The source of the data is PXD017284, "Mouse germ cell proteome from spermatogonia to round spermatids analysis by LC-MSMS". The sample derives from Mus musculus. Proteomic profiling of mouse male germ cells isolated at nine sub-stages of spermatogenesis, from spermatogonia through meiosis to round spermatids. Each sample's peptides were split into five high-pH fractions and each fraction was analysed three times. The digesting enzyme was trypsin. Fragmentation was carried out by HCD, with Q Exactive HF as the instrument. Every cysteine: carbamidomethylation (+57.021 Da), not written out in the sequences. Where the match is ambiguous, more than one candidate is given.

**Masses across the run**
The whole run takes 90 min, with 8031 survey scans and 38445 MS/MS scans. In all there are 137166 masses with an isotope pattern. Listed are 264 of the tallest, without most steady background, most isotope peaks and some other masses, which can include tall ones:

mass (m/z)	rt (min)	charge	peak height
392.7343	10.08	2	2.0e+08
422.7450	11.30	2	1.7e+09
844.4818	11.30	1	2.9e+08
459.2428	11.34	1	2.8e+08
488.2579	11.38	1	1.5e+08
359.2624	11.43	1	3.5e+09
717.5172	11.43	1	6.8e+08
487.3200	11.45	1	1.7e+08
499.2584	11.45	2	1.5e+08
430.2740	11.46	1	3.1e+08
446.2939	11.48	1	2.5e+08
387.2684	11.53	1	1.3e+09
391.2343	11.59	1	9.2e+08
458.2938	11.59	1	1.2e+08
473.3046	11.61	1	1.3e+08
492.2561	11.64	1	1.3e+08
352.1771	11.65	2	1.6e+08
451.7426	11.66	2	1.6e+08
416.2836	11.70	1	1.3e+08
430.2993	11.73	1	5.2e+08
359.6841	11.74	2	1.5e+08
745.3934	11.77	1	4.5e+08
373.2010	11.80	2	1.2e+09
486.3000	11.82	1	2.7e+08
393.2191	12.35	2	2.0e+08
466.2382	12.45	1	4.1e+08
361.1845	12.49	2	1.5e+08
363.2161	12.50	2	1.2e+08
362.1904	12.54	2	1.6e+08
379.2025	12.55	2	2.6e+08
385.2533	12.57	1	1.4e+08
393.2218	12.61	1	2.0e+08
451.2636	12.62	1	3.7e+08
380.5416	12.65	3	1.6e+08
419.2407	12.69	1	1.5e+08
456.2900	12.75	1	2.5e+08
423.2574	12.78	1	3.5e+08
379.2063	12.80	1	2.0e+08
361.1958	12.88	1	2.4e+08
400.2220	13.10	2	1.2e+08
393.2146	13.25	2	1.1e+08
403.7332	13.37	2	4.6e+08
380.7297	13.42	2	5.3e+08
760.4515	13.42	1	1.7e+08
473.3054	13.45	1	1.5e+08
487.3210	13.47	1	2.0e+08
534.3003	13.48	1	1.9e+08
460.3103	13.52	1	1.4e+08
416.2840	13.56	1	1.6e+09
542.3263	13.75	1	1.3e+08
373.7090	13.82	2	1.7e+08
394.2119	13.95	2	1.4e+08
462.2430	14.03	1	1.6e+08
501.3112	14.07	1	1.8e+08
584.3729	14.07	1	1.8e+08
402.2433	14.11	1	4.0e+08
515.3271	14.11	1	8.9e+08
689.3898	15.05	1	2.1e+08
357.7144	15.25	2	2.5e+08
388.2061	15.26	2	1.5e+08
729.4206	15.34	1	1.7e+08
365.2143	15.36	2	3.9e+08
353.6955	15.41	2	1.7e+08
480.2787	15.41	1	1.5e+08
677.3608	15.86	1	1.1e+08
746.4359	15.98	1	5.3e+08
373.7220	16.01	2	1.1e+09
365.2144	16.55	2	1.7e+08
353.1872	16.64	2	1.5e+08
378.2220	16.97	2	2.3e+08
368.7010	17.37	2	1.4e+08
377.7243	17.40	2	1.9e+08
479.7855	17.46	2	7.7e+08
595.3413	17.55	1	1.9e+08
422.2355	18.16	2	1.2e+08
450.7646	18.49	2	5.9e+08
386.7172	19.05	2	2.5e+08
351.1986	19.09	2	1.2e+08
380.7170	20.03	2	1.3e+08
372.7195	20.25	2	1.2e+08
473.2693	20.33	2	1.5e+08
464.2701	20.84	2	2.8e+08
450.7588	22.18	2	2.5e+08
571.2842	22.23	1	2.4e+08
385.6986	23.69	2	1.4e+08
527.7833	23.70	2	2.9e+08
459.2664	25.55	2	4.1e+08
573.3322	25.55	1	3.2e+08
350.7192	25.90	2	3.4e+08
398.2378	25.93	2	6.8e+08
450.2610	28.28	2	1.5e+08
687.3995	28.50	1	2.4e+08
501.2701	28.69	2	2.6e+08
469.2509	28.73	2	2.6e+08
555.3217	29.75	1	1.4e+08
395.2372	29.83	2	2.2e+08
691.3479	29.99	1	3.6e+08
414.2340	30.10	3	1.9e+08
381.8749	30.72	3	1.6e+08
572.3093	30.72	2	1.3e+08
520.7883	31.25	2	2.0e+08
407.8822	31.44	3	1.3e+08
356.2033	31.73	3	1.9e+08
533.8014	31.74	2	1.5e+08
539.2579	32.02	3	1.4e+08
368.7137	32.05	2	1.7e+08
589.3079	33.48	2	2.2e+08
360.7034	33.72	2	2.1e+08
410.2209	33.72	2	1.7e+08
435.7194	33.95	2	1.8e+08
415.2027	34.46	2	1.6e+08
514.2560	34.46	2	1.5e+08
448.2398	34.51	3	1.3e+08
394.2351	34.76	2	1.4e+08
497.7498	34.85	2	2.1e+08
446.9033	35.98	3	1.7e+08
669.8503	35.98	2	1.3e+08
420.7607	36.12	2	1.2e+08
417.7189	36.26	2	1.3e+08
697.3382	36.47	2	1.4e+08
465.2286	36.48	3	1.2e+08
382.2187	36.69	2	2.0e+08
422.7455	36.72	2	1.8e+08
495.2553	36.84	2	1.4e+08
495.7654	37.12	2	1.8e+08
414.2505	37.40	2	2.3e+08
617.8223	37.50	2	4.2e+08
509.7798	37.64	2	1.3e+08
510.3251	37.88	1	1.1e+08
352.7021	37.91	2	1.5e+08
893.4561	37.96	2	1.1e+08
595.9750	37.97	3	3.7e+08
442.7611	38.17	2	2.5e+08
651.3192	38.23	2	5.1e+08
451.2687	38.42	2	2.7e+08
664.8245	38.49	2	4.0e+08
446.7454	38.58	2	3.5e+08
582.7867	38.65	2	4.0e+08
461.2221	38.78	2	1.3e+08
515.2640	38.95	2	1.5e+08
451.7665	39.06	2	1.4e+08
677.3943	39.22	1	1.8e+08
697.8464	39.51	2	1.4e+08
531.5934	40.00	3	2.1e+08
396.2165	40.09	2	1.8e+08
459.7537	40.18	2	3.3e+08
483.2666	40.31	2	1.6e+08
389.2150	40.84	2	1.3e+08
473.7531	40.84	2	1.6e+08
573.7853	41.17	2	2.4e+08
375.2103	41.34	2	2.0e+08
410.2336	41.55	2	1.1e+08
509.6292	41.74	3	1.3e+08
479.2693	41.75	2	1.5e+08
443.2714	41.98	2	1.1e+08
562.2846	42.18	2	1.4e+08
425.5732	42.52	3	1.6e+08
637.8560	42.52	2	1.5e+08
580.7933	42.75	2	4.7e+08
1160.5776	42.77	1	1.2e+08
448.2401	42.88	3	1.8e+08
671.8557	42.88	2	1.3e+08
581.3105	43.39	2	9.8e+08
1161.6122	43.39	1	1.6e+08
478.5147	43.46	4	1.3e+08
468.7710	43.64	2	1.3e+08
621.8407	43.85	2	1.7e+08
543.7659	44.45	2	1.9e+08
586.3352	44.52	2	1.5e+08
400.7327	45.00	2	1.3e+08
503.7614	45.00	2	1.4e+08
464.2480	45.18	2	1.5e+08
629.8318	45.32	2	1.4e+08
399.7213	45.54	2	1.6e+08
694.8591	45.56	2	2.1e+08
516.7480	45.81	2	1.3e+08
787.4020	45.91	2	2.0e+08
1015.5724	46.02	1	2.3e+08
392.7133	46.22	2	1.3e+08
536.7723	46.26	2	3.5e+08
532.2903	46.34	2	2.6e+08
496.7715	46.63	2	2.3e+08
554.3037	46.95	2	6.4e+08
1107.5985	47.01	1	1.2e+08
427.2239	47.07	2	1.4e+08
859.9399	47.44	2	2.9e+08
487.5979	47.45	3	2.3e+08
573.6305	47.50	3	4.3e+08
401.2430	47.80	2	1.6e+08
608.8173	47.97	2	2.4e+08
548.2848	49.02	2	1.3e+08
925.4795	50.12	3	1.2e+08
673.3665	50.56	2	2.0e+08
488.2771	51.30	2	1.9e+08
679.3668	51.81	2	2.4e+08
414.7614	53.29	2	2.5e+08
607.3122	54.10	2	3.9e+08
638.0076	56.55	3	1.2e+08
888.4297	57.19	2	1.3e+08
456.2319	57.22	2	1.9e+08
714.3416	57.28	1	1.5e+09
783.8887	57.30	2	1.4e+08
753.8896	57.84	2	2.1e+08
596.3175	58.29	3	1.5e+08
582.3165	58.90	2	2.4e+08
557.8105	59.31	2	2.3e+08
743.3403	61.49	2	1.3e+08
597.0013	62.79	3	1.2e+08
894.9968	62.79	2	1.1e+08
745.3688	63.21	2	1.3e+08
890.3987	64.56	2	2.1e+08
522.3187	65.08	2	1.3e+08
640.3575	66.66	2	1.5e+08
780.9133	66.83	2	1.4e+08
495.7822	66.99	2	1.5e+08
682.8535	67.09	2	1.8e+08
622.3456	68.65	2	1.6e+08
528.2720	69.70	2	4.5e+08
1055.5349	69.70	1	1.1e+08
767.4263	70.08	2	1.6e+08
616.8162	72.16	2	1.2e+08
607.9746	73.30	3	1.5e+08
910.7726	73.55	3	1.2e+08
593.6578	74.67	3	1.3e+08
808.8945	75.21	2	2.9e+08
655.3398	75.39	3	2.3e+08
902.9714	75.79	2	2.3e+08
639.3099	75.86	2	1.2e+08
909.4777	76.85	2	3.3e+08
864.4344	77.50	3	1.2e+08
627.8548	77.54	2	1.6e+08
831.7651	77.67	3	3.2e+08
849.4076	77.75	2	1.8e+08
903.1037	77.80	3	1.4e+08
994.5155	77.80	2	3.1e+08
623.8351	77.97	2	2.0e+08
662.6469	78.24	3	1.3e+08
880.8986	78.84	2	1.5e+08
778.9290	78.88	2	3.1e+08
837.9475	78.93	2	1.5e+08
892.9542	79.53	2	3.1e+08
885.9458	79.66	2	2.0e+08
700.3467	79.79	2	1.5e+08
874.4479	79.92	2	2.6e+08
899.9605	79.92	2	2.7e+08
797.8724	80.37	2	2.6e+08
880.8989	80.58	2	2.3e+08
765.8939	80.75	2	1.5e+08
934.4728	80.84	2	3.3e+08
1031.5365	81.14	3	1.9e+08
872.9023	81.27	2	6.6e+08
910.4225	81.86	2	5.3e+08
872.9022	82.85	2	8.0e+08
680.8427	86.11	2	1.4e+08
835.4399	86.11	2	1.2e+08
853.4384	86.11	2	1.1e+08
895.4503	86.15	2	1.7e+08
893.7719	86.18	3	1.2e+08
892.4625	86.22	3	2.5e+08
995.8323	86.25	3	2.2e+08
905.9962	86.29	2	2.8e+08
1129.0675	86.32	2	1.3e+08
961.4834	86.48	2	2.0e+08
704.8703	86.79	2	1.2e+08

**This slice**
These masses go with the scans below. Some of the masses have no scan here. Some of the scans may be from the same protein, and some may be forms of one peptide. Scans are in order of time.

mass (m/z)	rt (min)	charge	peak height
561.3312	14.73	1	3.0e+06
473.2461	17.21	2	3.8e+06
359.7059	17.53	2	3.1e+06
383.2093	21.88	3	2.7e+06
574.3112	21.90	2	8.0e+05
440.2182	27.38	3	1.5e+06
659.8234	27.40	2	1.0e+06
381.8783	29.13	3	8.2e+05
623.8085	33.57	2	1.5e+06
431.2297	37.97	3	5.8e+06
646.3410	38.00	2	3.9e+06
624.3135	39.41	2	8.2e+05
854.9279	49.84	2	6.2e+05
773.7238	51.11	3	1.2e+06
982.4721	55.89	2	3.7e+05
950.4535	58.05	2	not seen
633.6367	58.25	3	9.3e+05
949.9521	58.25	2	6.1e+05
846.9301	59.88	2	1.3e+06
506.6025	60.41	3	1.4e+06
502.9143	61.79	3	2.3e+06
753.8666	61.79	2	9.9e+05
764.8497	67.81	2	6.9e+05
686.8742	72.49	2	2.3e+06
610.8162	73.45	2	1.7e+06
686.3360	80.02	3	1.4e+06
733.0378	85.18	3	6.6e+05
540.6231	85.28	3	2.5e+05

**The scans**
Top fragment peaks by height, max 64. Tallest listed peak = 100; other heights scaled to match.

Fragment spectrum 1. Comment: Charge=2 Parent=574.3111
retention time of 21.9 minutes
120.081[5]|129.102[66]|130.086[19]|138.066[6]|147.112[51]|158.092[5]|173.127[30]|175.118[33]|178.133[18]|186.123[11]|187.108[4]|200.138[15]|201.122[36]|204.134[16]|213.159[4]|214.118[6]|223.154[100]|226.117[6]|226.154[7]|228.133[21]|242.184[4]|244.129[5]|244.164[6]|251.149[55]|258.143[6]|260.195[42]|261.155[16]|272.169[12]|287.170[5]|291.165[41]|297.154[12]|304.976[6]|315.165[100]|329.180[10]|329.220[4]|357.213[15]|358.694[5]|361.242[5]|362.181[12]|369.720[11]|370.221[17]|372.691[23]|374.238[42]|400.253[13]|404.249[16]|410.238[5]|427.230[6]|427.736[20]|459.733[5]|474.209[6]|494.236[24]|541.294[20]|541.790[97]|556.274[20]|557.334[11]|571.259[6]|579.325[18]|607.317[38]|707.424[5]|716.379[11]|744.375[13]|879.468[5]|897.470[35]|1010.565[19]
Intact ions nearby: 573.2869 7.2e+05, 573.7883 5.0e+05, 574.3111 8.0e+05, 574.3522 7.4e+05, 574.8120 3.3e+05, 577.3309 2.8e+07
Interpreted peaks: y1 at 147.112 | y2 at 204.134 | y3 at 291.165 | y4 at 404.249 | y8 at 897.470 | y9 at 1010.565 | b2 at 251.149 | b4 at 494.236 | b5 at 607.317 | b6 at 744.375 | b6^2 at 372.691 | y1-H2O at 129.102 | y1-NH3 at 130.086 | y2-H2O at 186.123 | y2-NH3 at 187.108 | y8-H2O at 879.468 | b3-H2O at 362.181 | a2 at 223.154 | a5 at 579.325 | a6 at 716.379 | LSG internal at 258.143
Best match: HIENIHLSGK
Confidence in the match: near certain

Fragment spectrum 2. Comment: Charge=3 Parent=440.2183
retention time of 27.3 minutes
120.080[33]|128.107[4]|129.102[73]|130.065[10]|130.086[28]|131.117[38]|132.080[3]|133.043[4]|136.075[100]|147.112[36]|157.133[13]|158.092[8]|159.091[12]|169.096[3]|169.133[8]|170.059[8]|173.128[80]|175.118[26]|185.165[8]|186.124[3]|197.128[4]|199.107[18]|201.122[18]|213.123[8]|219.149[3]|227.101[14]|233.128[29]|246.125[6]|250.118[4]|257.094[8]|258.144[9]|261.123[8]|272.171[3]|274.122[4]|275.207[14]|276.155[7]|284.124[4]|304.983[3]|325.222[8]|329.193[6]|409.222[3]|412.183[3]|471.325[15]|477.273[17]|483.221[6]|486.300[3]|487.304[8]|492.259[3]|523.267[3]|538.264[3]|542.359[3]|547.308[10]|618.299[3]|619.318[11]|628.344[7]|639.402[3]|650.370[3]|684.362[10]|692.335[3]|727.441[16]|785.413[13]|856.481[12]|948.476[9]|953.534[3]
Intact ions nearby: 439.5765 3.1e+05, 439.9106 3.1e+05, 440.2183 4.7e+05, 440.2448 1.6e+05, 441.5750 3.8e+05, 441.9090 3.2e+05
Interpreted peaks: y1 at 147.112 | y2 at 276.155 | y5 at 547.308 | y6 at 684.362 | y7 at 785.413 | y8 at 948.476 | y9^2 at 523.267 | b2 at 274.122 | y1-H2O at 129.102 | y1-NH3 at 130.086 | y2-H2O at 258.144 | a2 at 246.125 | imm(C(cam)) at 133.043 | imm(Y) at 136.075
Best match: LCPYTHGTLEK
Confidence in the match: near certain

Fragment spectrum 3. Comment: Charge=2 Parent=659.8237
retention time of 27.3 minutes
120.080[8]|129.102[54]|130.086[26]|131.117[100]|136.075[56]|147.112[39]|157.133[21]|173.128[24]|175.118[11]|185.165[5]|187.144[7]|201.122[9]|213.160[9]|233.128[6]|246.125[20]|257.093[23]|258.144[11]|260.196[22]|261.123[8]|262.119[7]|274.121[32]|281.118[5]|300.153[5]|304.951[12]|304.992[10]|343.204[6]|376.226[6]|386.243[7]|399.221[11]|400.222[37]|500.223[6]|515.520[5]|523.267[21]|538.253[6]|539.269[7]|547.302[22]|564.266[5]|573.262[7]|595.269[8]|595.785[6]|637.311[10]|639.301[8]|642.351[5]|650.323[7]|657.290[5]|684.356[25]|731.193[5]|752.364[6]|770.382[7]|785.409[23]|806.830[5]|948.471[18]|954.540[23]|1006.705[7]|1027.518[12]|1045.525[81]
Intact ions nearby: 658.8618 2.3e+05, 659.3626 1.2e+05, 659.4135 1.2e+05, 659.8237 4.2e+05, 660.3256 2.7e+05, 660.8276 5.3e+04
The same neutral mass as scan 2, in a different charge state and at about the same time. Shared peaks include scan 2's b2, y1, y5, y6, y7, y8 and y9^2.
Interpreted peaks: y1 at 147.112 | y5 at 547.302 | y6 at 684.356 | y7 at 785.409 | y8 at 948.471 | y9 at 1045.525 | y9^2 at 523.267 | b2 at 274.121 | y1-H2O at 129.102 | y1-NH3 at 130.086 | y2-H2O at 258.144 | y9-H2O at 1027.518 | a2 at 246.125 | PY-CO internal at 233.128 | PY internal at 261.123 | PYTHGT internal at 657.290 | imm(Y) at 136.075
Best match: LCPYTHGTLEK
Confidence in the match: near certain

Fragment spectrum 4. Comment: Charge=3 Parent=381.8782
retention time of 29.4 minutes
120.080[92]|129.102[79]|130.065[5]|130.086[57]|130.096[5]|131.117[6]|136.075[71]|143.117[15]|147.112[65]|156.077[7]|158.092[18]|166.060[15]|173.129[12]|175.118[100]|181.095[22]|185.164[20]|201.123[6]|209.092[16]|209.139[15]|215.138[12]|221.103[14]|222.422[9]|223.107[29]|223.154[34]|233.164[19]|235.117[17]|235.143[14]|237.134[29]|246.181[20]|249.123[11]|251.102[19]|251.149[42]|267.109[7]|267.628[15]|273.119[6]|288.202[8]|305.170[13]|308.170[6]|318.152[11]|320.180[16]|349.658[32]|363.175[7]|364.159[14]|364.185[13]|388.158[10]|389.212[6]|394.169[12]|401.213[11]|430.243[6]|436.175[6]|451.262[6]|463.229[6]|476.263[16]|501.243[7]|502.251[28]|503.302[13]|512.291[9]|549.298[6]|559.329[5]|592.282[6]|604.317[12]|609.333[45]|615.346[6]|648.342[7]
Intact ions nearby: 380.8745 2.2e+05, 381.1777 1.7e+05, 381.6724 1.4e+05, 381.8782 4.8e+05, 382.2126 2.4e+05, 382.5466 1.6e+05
Interpreted peaks: y1 at 147.112 | y2 at 246.181 | y5 at 609.333 | y5^2 at 305.170 | y7^2 at 430.243 | y1-H2O at 129.102 | y1-NH3 at 130.086
Best match: NGLHLPEHVK
Confidence in the match: near certain

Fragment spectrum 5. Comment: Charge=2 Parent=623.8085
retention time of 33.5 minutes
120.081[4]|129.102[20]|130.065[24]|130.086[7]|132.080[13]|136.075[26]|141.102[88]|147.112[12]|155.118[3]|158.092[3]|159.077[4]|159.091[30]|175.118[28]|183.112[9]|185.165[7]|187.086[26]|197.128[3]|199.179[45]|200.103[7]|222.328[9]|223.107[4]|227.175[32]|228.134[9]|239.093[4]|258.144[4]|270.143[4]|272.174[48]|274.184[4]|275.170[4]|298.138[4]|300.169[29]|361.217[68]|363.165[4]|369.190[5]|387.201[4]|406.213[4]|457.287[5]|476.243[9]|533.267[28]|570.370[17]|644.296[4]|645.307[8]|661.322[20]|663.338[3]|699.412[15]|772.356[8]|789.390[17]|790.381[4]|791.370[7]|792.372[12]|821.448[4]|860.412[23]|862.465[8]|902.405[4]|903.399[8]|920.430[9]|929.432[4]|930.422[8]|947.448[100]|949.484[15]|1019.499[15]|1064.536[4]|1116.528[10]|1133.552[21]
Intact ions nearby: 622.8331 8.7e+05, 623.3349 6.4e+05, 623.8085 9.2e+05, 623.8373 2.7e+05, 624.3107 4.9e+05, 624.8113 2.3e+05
Interpreted peaks: y1 at 175.118 | y2 at 274.184 | y3 at 361.217 | y4 at 476.243 | y5 at 533.267 | y6 at 661.322 | y7 at 789.390 | y8 at 860.412 | y9 at 947.448 | b2 at 300.169 | b3 at 387.201 | y1-NH3 at 158.092 | y6-NH3 at 644.296 | y7-NH3 at 772.356 | y9-H2O at 929.432 | y9-NH3 at 930.422 | b3-H2O at 369.190 | a2 at 272.174 | SA internal at 159.077 | AQ internal at 200.103 | imm(W) at 159.091
Best match: LWSAQQGN(+0.98)SVR
Confidence in the match: near certain

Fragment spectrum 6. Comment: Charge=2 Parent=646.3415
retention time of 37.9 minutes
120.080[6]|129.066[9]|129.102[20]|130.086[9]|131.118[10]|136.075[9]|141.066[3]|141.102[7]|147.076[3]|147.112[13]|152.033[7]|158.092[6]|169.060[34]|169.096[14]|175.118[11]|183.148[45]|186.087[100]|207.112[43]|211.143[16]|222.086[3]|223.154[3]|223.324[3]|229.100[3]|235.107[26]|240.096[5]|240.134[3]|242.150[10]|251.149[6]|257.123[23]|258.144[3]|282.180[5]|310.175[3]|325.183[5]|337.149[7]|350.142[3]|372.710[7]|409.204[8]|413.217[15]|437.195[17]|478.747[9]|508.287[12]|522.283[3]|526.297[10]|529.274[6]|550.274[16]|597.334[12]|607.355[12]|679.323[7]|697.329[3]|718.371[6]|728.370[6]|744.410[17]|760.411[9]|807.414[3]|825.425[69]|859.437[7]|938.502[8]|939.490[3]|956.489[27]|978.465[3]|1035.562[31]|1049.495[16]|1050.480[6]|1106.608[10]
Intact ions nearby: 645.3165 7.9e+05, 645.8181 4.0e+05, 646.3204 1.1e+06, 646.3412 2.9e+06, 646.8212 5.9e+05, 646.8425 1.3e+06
Interpreted peaks: y1 at 147.112 | y4 at 526.297 | y5 at 597.334 | y6 at 728.370 | y7 at 825.425 | y7^2 at 413.217 | y8 at 938.502 | y9 at 1035.562 | y10 at 1106.608 | b2 at 186.087 | b3 at 257.123 | y1-H2O at 129.102 | y1-NH3 at 130.086 | y2-H2O at 258.144 | y4-H2O at 508.287 | y7-H2O at 807.414 | b2-NH3 at 169.060 | b3-NH3 at 240.096 | b4-NH3 at 337.149 | a2 at 158.092 | AP-CO internal at 141.102 | AP internal at 169.096 | PL-CO internal at 183.148 | PL internal at 211.143 | HI-CO internal at 223.154 | PM internal at 229.100 | HI internal at 251.149 | APL internal at 282.180 | PMAH internal at 437.195 | PMAHI internal at 550.274 | PMAHIE internal at 679.323
Best match: GQAPLPMAHIEK
Confidence in the match: near certain

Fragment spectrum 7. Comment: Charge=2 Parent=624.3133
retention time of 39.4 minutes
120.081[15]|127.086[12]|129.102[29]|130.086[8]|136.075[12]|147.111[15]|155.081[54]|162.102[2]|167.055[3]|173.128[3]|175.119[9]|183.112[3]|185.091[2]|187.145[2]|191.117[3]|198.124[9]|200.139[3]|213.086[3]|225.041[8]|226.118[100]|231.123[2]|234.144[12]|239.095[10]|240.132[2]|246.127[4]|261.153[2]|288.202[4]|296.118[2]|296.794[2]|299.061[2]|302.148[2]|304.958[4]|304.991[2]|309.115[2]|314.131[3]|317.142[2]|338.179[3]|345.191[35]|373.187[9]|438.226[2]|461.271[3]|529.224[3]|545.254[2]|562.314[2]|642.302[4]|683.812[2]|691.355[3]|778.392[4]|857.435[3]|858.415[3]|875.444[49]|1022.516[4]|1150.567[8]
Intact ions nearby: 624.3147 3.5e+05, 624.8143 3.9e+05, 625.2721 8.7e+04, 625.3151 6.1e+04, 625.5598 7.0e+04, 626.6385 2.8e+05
Interpreted peaks: y1 at 147.111 | y2 at 234.144 | y4 at 461.271 | y5 at 562.314 | y6 at 691.355 | y7 at 778.392 | y8 at 875.444 | y8^2 at 438.226 | y9 at 1022.516 | y11 at 1150.567 | b2 at 155.081 | b3 at 226.118 | b4 at 373.187 | y1-H2O at 129.102 | y1-NH3 at 130.086 | y8-H2O at 857.435 | y8-NH3 at 858.415 | a2 at 127.086 | a3 at 198.124 | a4 at 345.191 | PS internal at 185.091 | PSE internal at 314.131 | PSETN internal at 529.224 | imm(F) at 120.081
Best match: PGAFPSETNLSK
Confidence in the match: near certain

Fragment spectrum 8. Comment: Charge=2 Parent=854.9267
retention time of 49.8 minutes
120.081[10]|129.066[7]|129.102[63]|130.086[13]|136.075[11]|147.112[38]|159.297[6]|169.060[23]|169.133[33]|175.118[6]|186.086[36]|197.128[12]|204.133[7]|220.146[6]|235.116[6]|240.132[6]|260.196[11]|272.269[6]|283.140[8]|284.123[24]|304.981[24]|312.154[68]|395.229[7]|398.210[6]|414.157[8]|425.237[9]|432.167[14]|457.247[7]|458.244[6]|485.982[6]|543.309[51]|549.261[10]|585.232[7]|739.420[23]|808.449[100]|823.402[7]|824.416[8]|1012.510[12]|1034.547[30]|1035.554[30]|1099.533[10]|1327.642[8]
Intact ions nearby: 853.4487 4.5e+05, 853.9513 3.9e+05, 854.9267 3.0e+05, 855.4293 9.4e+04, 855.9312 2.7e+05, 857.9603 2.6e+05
Interpreted peaks: y1 at 147.112 | y2 at 260.196 | y5 at 543.309 | y8 at 808.449 | y10 at 1012.510 | y11 at 1099.533 | y13 at 1327.642 | b2 at 186.086 | b3 at 283.140 | y1-H2O at 129.102 | y1-NH3 at 130.086 | b2-NH3 at 169.060 | APA internal at 240.132 | PAD internal at 284.123 | PVD internal at 312.154 | PVDL internal at 425.237 | PPAPAD internal at 549.261
Best match: GQPVDLSGM(+15.99)PPAPADLK
Confidence in the match: near certain

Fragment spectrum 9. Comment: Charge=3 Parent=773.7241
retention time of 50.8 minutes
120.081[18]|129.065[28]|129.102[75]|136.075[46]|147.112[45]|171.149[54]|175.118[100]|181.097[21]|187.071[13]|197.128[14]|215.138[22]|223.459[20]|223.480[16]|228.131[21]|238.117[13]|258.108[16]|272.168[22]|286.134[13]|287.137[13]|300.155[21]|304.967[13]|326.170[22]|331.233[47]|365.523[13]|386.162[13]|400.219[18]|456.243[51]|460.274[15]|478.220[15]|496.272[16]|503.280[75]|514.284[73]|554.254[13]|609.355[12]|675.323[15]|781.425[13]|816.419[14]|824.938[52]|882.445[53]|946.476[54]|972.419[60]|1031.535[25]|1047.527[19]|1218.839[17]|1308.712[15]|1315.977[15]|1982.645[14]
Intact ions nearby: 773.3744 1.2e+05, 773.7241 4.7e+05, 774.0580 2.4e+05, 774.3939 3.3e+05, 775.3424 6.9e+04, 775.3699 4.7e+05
Interpreted peaks: y1 at 175.118 | y4 at 478.220 | y14^2 at 781.425 | y15^2 at 824.938 | y16^2 at 882.445 | y17^2 at 946.476 | y19^2 at 1031.535 | b2 at 129.065 | b3 at 258.108 | y2-NH3 at 287.137 | y15-NH3^2 at 816.419 | EGL internal at 300.155
Best match: GAEGLQDSPRPPAPLQLNSSER
Confidence in the match: very likely

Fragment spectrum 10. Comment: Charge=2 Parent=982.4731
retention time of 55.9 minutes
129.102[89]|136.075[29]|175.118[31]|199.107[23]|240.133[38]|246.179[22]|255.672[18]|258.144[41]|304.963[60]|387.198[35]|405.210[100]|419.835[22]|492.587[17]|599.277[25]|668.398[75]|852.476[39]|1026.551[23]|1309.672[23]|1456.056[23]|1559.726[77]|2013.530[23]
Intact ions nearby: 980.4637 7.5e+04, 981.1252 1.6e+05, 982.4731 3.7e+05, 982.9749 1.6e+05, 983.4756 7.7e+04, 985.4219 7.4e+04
Interpreted peaks: y2 at 246.179 | y6 at 668.398 | y8 at 852.476 | y10 at 1026.551 | y14 at 1559.726 | b2 at 258.144 | b3 at 405.210 | y1-H2O at 129.102 | b2-H2O at 240.133 | b3-H2O at 387.198
Best match: EKFPEFCSSPSPPVEVK
Confidence in the match: very likely

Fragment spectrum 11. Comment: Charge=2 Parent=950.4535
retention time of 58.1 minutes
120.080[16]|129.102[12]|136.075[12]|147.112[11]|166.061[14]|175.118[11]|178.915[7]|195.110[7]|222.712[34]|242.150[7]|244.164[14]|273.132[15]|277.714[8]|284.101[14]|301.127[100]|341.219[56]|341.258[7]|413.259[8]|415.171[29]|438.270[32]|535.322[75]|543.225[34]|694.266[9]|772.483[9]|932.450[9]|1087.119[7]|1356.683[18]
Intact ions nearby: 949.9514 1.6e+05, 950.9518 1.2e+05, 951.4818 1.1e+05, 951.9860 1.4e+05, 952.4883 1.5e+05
Interpreted peaks: y1 at 147.112 | y2 at 244.164 | y3 at 341.219 | y4 at 438.270 | y5 at 535.322 | y12 at 1356.683 | b2 at 301.127 | b3 at 415.171 | b4 at 543.225 | y1-H2O at 129.102 | a2 at 273.132 | PP internal at 195.110 | imm(F) at 120.080 | imm(Y) at 136.075
Best match: YHNQPEFDVFSPPPPK selected as M+1
Confidence in the match: near certain

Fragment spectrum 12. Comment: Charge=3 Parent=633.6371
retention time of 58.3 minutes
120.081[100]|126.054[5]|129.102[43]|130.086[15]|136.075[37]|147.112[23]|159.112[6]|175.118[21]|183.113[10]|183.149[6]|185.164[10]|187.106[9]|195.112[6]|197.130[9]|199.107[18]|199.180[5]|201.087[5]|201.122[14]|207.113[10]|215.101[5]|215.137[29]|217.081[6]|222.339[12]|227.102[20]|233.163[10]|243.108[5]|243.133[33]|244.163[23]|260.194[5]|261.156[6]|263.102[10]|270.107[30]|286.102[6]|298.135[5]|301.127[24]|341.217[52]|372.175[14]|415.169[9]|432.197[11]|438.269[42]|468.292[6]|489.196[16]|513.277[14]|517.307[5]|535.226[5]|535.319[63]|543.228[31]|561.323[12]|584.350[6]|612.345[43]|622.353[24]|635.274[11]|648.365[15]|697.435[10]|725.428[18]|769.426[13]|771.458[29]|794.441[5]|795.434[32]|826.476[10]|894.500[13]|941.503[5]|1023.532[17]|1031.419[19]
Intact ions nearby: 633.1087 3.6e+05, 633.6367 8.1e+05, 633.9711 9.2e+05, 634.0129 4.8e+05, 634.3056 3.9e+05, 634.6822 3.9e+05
Interpreted peaks: y1 at 147.112 | y2 at 244.163 | y3 at 341.217 | y4 at 438.269 | y5 at 535.319 | y6 at 622.353 | y7 at 769.426 | b2 at 301.127 | b3 at 415.169 | b4 at 543.228 | b8 at 1031.419 | y1-H2O at 129.102 | y1-NH3 at 130.086 | DV-CO internal at 187.106 | PP internal at 195.112 | PE-CO internal at 199.107 | DV internal at 215.101 | PE internal at 227.102 | NQ internal at 243.108 | FD internal at 263.102 | PEFD internal at 489.196 | imm(F) at 120.081 | imm(Y) at 136.075
Best match: YHNQPEFDVFSPPPPK
Confidence in the match: near certain

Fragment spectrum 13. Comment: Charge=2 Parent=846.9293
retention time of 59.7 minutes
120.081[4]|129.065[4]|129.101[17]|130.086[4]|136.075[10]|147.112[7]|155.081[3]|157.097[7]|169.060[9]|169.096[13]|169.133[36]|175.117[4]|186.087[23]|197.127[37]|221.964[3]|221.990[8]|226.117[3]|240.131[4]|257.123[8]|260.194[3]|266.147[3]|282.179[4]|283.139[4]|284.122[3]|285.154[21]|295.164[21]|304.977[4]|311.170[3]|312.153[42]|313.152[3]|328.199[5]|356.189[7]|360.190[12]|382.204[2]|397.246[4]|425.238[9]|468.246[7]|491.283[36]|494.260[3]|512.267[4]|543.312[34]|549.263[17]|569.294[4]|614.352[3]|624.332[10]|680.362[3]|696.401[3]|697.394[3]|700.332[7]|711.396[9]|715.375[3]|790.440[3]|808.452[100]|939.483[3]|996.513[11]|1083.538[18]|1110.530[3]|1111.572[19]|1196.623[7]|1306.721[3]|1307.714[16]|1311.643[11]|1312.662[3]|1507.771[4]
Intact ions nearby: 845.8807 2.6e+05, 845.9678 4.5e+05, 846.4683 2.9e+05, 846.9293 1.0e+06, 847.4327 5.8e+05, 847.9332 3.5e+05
Against scan 8, this peptide measures about 15.99 Da lighter. Shared peaks include scan 8's b2, b3, y1, y2, y5 and y8. Moved by the same mass: that scan's y10 to 996.513, y11 to 1083.538, y13 to 1311.643.
Interpreted peaks: y1 at 147.112 | y2 at 260.194 | y5 at 543.312 | y6 at 614.352 | y7 at 711.396 | y8 at 808.452 | y9 at 939.483 | y10 at 996.513 | y11 at 1083.538 | y12 at 1196.623 | y13 at 1311.643 | y15 at 1507.771 | b2 at 186.087 | b3 at 283.139 | b4 at 382.204 | y1-H2O at 129.101 | y1-NH3 at 130.086 | y8-H2O at 790.440 | b2-NH3 at 169.060 | APA internal at 240.131 | PPA internal at 266.147 | PAD internal at 284.122 | PVD internal at 312.153 | PVDL internal at 425.238 | PVDLS internal at 512.267 | PPAPAD internal at 549.263
Best match: GQPVDLSGMPPAPADLK
Confidence in the match: near certain

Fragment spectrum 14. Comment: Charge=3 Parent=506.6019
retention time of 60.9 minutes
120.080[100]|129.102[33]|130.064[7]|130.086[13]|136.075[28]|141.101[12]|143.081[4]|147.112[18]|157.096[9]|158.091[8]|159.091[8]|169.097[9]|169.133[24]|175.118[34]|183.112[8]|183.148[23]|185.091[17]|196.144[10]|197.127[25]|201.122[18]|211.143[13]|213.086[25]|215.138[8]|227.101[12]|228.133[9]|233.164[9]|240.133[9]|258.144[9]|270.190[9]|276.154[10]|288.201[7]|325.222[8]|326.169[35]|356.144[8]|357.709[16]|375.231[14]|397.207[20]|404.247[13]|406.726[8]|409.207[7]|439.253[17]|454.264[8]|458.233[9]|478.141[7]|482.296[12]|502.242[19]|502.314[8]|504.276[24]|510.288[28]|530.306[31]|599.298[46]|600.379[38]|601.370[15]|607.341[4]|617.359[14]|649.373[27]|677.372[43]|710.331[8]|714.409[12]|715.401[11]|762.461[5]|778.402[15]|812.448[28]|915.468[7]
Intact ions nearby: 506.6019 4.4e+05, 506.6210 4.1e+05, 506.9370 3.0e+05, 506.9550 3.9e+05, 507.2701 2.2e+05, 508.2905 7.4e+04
Interpreted peaks: y1 at 147.112 | y2 at 276.154 | y4 at 502.242 | y5 at 599.298 | b2 at 270.190 | b4 at 530.306 | b5 at 677.372 | y1-H2O at 129.102 | y1-NH3 at 130.086 | y2-H2O at 258.144 | y6-H2O at 710.331 | b3-H2O^2 at 175.118 | a4 at 502.314 | a5 at 649.373 | PEE internal at 356.144 | imm(F) at 120.080 | imm(Y) at 136.075
Best match: RLPYFIEPPEEK
Confidence in the match: near certain
Likely co-fragmented peptide: APLDIPVPDPVKEK [z=3] - b2 at 169.097 | b4 at 397.207 | y3 at 404.247 | b5 at 510.288 | b6 at 607.341 | y7 at 812.448

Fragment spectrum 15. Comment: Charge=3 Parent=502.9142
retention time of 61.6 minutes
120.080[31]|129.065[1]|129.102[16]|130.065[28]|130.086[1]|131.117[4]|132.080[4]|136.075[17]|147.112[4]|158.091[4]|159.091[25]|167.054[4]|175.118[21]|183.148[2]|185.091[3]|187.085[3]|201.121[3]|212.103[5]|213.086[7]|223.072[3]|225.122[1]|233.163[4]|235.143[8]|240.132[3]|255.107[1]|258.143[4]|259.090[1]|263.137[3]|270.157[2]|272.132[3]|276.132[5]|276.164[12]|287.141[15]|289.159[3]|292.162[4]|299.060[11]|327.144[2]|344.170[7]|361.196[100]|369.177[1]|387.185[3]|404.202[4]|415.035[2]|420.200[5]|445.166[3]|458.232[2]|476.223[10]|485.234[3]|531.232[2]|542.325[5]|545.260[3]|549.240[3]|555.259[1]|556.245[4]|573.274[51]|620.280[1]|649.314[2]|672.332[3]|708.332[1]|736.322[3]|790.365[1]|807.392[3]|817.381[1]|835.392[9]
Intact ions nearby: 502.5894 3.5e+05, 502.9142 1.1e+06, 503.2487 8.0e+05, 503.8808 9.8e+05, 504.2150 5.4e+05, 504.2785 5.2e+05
Interpreted peaks: y1 at 175.118 | y2 at 361.196 | y3 at 476.223 | y4 at 573.274 | y4^2 at 287.141 | b2 at 263.137 | b5 at 649.314 | b6 at 835.392 | y1-NH3 at 158.091 | y2-NH3 at 344.170 | y4-H2O at 555.259 | y4-NH3 at 556.245 | y7-H2O^2 at 485.234 | b6-H2O at 817.381 | a2 at 235.143 | PD-CO internal at 185.091 | PD internal at 213.086 | KE-H2O internal at 240.132 | KE internal at 258.143 | EE internal at 259.090 | YK internal at 292.162 | KEE-H2O internal at 369.177 | KEE internal at 387.185 | EEW internal at 445.166 | imm(Y) at 136.075 | imm(W) at 159.091
Best match: VYKEEWVPDWR
Confidence in the match: near certain

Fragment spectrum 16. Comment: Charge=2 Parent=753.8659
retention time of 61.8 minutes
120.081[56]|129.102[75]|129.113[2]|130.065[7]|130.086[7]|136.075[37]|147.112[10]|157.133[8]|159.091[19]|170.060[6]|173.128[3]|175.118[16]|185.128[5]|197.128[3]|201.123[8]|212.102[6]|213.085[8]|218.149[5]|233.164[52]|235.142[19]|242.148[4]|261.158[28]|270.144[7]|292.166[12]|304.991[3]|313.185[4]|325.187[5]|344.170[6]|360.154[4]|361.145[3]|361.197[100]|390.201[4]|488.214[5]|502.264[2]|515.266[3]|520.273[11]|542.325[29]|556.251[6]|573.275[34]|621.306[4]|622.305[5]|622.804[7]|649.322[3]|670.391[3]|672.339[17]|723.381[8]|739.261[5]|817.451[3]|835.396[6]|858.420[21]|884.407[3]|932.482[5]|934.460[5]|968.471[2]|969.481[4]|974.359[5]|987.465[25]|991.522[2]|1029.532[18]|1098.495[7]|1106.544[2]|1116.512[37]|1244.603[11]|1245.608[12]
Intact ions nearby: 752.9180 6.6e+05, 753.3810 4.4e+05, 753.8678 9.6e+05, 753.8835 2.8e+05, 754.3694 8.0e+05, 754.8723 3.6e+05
The same neutral mass as scan 15, in a different charge state and at about the same time. Shared peaks include that scan's b5, b6, y1, y2 and y4.
Interpreted peaks: y1 at 175.118 | y2 at 361.197 | y4 at 573.275 | y5 at 672.339 | y6 at 858.420 | y7 at 987.465 | y8 at 1116.512 | y9 at 1244.603 | y9^2 at 622.804 | b4 at 520.273 | b5 at 649.322 | b6 at 835.396 | b7 at 934.460 | y2-NH3 at 344.170 | y4-NH3 at 556.251 | y8-H2O at 1098.495 | b4-H2O at 502.264 | a2 at 235.142 | VP internal at 197.128 | PD internal at 213.085 | YK internal at 292.166 | imm(R) at 129.113 | imm(Y) at 136.075 | imm(W) at 159.091
Best match: VYKEEWVPDWR
Confidence in the match: near certain
Likely co-fragmented peptide: FLESPDFQPNIAK [z=2] - y1 at 147.112 | y2 at 218.149 | b2 at 261.158 | b3 at 390.201 | y5 at 542.325 | y6 at 670.391 | y7 at 817.451 | y8 at 932.482 | y9 at 1029.532 | y11 at 1245.608

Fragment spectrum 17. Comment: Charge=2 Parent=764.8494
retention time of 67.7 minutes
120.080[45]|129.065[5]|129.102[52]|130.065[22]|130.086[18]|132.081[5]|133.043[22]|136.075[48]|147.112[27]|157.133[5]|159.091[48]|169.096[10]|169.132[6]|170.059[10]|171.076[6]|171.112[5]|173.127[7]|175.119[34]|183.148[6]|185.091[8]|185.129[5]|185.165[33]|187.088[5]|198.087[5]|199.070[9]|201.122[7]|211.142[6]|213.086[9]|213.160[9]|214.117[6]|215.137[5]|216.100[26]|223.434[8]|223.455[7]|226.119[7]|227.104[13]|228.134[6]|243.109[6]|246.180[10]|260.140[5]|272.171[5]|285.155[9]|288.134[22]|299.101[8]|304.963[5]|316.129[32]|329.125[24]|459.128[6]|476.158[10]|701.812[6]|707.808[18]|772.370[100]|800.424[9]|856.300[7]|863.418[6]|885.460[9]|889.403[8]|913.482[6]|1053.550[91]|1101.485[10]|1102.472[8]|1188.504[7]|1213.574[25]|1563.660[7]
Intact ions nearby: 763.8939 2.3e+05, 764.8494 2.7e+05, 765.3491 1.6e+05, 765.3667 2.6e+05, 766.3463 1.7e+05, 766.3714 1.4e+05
Interpreted peaks: y1 at 175.119 | y6 at 772.370 | y7 at 885.460 | y9 at 1053.550 | y10 at 1213.574 | b2 at 316.129 | b3 at 476.158 | a2 at 288.134 | CPA internal at 329.125 | imm(C(cam)) at 133.043 | imm(W) at 159.091
Best match: WECPALPQGWER
Confidence in the match: very likely

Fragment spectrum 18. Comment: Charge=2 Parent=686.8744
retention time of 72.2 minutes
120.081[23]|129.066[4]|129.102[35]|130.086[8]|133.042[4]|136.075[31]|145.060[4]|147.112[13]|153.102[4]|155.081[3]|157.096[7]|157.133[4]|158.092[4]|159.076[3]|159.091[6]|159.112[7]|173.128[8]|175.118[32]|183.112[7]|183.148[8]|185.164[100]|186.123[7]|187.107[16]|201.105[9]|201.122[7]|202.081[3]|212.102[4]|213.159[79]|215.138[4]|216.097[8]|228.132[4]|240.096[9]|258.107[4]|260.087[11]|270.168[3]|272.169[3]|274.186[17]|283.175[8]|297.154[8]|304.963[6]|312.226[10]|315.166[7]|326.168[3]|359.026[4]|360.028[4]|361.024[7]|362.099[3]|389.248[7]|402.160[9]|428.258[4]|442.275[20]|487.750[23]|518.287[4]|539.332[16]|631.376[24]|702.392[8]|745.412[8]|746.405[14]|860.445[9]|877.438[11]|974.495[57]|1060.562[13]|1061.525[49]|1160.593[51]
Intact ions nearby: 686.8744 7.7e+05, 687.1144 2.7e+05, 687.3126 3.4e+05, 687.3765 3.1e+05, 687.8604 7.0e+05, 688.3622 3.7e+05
Interpreted peaks: y1 at 175.118 | y3 at 389.248 | y4 at 518.287 | y5 at 631.376 | y6 at 746.405 | y7 at 877.438 | y8 at 974.495 | y8^2 at 487.750 | y9 at 1061.525 | y10 at 1160.593 | b2 at 213.159 | b3 at 312.226 | y1-NH3 at 158.092 | a2 at 185.164 | VS-CO internal at 159.112 | VS internal at 187.107 | TI internal at 215.138
Best match: VIVSPMDLETIR
Confidence in the match: near certain
Likely co-fragmented peptide: AGSVSLDSVLGDVR [z=2] - b2 at 129.066 | b3 at 216.097 | y2 at 274.186 | b4 at 315.166 | y7 at 745.412 | y8 at 860.445 | y10 at 1060.562

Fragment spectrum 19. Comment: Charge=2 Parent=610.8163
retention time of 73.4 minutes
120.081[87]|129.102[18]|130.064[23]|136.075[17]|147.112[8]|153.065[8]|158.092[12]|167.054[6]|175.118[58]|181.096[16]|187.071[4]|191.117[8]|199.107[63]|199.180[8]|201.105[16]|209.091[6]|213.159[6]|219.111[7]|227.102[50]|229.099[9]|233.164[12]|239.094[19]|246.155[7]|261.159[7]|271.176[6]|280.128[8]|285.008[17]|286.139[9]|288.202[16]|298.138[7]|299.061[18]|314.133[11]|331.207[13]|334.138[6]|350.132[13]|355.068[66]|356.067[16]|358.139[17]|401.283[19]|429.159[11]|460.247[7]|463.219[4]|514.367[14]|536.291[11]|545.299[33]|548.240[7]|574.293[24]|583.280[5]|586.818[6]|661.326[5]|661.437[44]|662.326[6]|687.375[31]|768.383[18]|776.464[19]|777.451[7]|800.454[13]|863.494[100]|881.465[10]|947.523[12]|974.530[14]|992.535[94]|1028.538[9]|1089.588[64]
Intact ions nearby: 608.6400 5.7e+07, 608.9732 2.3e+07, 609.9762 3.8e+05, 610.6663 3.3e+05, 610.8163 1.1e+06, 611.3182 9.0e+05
Interpreted peaks: y1 at 175.118 | y2 at 288.202 | y3 at 401.283 | y4 at 514.367 | y5 at 661.437 | y6 at 776.464 | y7 at 863.494 | y8 at 992.535 | y9 at 1089.588 | y9^2 at 545.299 | b2 at 229.099 | b3 at 358.139 | y1-NH3 at 158.092 | y2-NH3 at 271.176 | y8-H2O at 974.530 | y9-H2O^2 at 536.291 | a2 at 201.105 | PE-CO internal at 199.107 | PE-H2O internal at 209.091 | PE internal at 227.102 | FL-CO internal at 233.164 | FL internal at 261.159 | PES internal at 314.133 | SDF internal at 350.132 | PESD internal at 429.159 | SDFL internal at 463.219 | imm(F) at 120.081
Best match: MPESDFLIIR
Confidence in the match: near certain

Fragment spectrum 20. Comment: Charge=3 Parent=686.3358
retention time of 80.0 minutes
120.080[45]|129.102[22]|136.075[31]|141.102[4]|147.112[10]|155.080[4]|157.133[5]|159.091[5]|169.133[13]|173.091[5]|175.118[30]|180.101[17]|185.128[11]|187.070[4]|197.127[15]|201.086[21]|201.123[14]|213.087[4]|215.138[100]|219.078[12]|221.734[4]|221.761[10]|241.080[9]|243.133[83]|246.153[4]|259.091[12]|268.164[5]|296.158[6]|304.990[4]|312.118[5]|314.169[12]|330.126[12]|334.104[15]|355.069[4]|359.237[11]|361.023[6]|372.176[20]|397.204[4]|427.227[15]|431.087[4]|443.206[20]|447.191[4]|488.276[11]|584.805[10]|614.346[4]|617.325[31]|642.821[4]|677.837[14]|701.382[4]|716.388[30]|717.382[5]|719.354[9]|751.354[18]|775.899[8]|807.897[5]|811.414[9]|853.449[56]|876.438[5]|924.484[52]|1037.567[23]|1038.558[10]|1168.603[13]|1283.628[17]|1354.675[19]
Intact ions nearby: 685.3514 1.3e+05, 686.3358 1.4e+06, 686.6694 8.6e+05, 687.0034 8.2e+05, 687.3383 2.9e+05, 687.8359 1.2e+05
Interpreted peaks: y1 at 175.118 | y2 at 246.153 | y3 at 359.237 | y4 at 488.276 | y5 at 617.325 | y6 at 716.388 | y7 at 853.449 | y7^2 at 427.227 | y8 at 924.484 | y9 at 1037.567 | y10 at 1168.603 | y10^2 at 584.805 | y11 at 1283.628 | y12 at 1354.675 | y12^2 at 677.837 | y13^2 at 751.354 | y14^2 at 807.897 | b2 at 243.133 | b3 at 372.176 | b4 at 443.206 | y13-CH4SO^2 at 719.354 | y14-CH4SO^2 at 775.899 | a2 at 215.138 | AL-CO internal at 157.133 | EA-CO internal at 173.091 | AL internal at 185.128 | AD internal at 187.070 | EA internal at 201.086 | M(+15.99)A internal at 219.078 | EE-H2O internal at 241.080 | EE internal at 259.091 | EAL-H2O internal at 296.158 | EEA-H2O internal at 312.118 | EAL internal at 314.169 | EEA internal at 330.126 | M(+15.99)AD internal at 334.104 | LM(+15.99)AD internal at 447.191
Best match: LEEALM(+15.99)ADMLAHVEELAR
Confidence in the match: near certain

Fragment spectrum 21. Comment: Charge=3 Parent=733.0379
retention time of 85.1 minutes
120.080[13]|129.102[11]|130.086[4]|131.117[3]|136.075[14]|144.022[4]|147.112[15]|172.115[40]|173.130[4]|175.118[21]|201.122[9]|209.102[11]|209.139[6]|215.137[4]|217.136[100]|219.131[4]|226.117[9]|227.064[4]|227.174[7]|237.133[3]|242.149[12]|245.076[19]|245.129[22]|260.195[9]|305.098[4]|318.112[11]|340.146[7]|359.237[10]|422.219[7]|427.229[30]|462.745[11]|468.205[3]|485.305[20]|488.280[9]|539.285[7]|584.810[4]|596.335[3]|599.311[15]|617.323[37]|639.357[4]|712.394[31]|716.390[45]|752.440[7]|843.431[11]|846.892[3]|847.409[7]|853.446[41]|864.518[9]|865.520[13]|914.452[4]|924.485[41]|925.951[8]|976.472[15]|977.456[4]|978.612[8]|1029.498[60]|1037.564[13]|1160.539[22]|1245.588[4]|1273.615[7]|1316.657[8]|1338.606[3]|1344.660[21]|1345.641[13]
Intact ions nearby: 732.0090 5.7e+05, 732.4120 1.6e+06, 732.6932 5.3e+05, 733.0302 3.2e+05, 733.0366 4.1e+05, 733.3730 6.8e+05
Relative to scan 20, this peptide measures about 140.11 Da heavier. Shared peaks include scan 20's y4, y5, y6, y7, y7^2, y8, y9 and y10^2.
Interpreted peaks: y1 at 175.118 | y3 at 359.237 | y4 at 488.280 | y5 at 617.323 | y6 at 716.390 | y7 at 853.446 | y7^2 at 427.229 | y8 at 924.485 | y8^2 at 462.745 | y9 at 1037.564 | y10^2 at 584.810 | b5 at 599.311 | b6 at 712.394 | b7 at 843.431 | b7^2 at 422.219 | b9 at 1029.498 | b10 at 1160.539 | b11 at 1273.615 | b12 at 1344.660 | b17^2 at 976.472 | a12 at 1316.657 | AH internal at 209.102 | HV-CO internal at 209.139 | LM-CO internal at 217.136 | HV internal at 237.133 | LM internal at 245.129 | MAD internal at 318.112
Best match: RLEEALMADMLAHVEELAR
Confidence in the match: near certain

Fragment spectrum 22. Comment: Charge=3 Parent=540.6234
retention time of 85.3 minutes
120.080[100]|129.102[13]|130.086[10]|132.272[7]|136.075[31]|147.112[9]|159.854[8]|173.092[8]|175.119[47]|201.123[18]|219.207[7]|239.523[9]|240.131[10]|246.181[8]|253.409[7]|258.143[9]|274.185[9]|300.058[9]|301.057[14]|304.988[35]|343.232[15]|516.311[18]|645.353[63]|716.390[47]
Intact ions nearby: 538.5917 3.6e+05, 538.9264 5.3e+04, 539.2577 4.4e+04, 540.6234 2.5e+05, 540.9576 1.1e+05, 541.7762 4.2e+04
Interpreted peaks: y1 at 175.119 | y2 at 274.185 | y4 at 516.311 | y5 at 645.353 | y6 at 716.390 | b2 at 201.123 | b3 at 258.143 | b3-H2O at 240.131 | imm(F) at 120.080
Best match: LSGLSAFDIAEELVR
Confidence in the match: near certain

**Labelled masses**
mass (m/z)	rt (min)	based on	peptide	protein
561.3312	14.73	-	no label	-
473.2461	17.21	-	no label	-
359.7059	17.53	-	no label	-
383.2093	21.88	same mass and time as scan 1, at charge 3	HIENIHLSGK	Znf462
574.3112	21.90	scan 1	HIENIHLSGK	Znf462
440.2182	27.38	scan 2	LCPYTHGTLEK	Znf462
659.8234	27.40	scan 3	LCPYTHGTLEK	Znf462
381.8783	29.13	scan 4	NGLHLPEHVK	Nln
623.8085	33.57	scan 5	LWSAQQGN(+0.98)SVR	Taf5l
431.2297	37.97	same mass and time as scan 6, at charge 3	GQAPLPMAHIEK	Cc2d1b
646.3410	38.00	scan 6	GQAPLPMAHIEK	Cc2d1b
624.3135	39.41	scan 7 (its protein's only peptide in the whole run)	PGAFPSETNLSK	Ubr3 (rests on one peptide)
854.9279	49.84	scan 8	GQPVDLSGM(+15.99)PPAPADLK	Cc2d1b
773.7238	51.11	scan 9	GAEGLQDSPRPPAPLQLNSSER	Znf462
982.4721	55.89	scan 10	EKFPEFCSSPSPPVEVK	Ints3
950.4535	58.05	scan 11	YHNQPEFDVFSPPPPK selected as M+1	Znf462
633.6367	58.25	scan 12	YHNQPEFDVFSPPPPK	Znf462
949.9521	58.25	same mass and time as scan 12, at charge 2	YHNQPEFDVFSPPPPK	Znf462
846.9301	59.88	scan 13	GQPVDLSGMPPAPADLK	Cc2d1b
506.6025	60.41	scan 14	RLPYFIEPPEEK	Polr3g
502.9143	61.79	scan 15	VYKEEWVPDWR	Polr3g
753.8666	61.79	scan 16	VYKEEWVPDWR	Polr3g
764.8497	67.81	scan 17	WECPALPQGWER	Mbd3
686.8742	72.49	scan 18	VIVSPMDLETIR	Taf1
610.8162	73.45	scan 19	MPESDFLIIR	Taf1
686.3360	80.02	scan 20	LEEALM(+15.99)ADMLAHVEELAR	Mbd3
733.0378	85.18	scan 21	RLEEALMADMLAHVEELAR	Mbd3
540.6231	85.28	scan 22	LSGLSAFDIAEELVR	Mbd3

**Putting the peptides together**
- Scans 1, 2, 3, 9, 11 and 12: 4 peptides of Zinc finger protein 462 (Znf462, B1AWL2). These scans cover residues 458-467, 1152-1173, 1570-1580 and 1588-1603 of its 2495 residues.
- Scans 6, 8 and 13: 2 peptides of Coiled-coil and C2 domain-containing protein 1B (Cc2d1b, Q8BRN9). These scans cover residues 69-80 and 323-339 of its 848 residues.
- Scans 14, 15 and 16: 2 peptides of DNA-directed RNA polymerase III subunit RPC7 (Polr3g, Q6NXY9). These scans cover residues 70-81 and 95-105 of its 223 residues.
- Scans 17, 20, 21 and 22: 4 peptides of Methyl-CpG-binding domain protein 3 (Mbd3, Q9Z2D8). These scans cover residues 6-17, 143-157 and 238-256 of its 285 residues.
- Scans 18 and 19: 2 peptides of Transcription initiation factor TFIID subunit 1 (Taf1, Q80UV9). These scans cover residues 778-787 and 1564-1575 of its 1891 residues.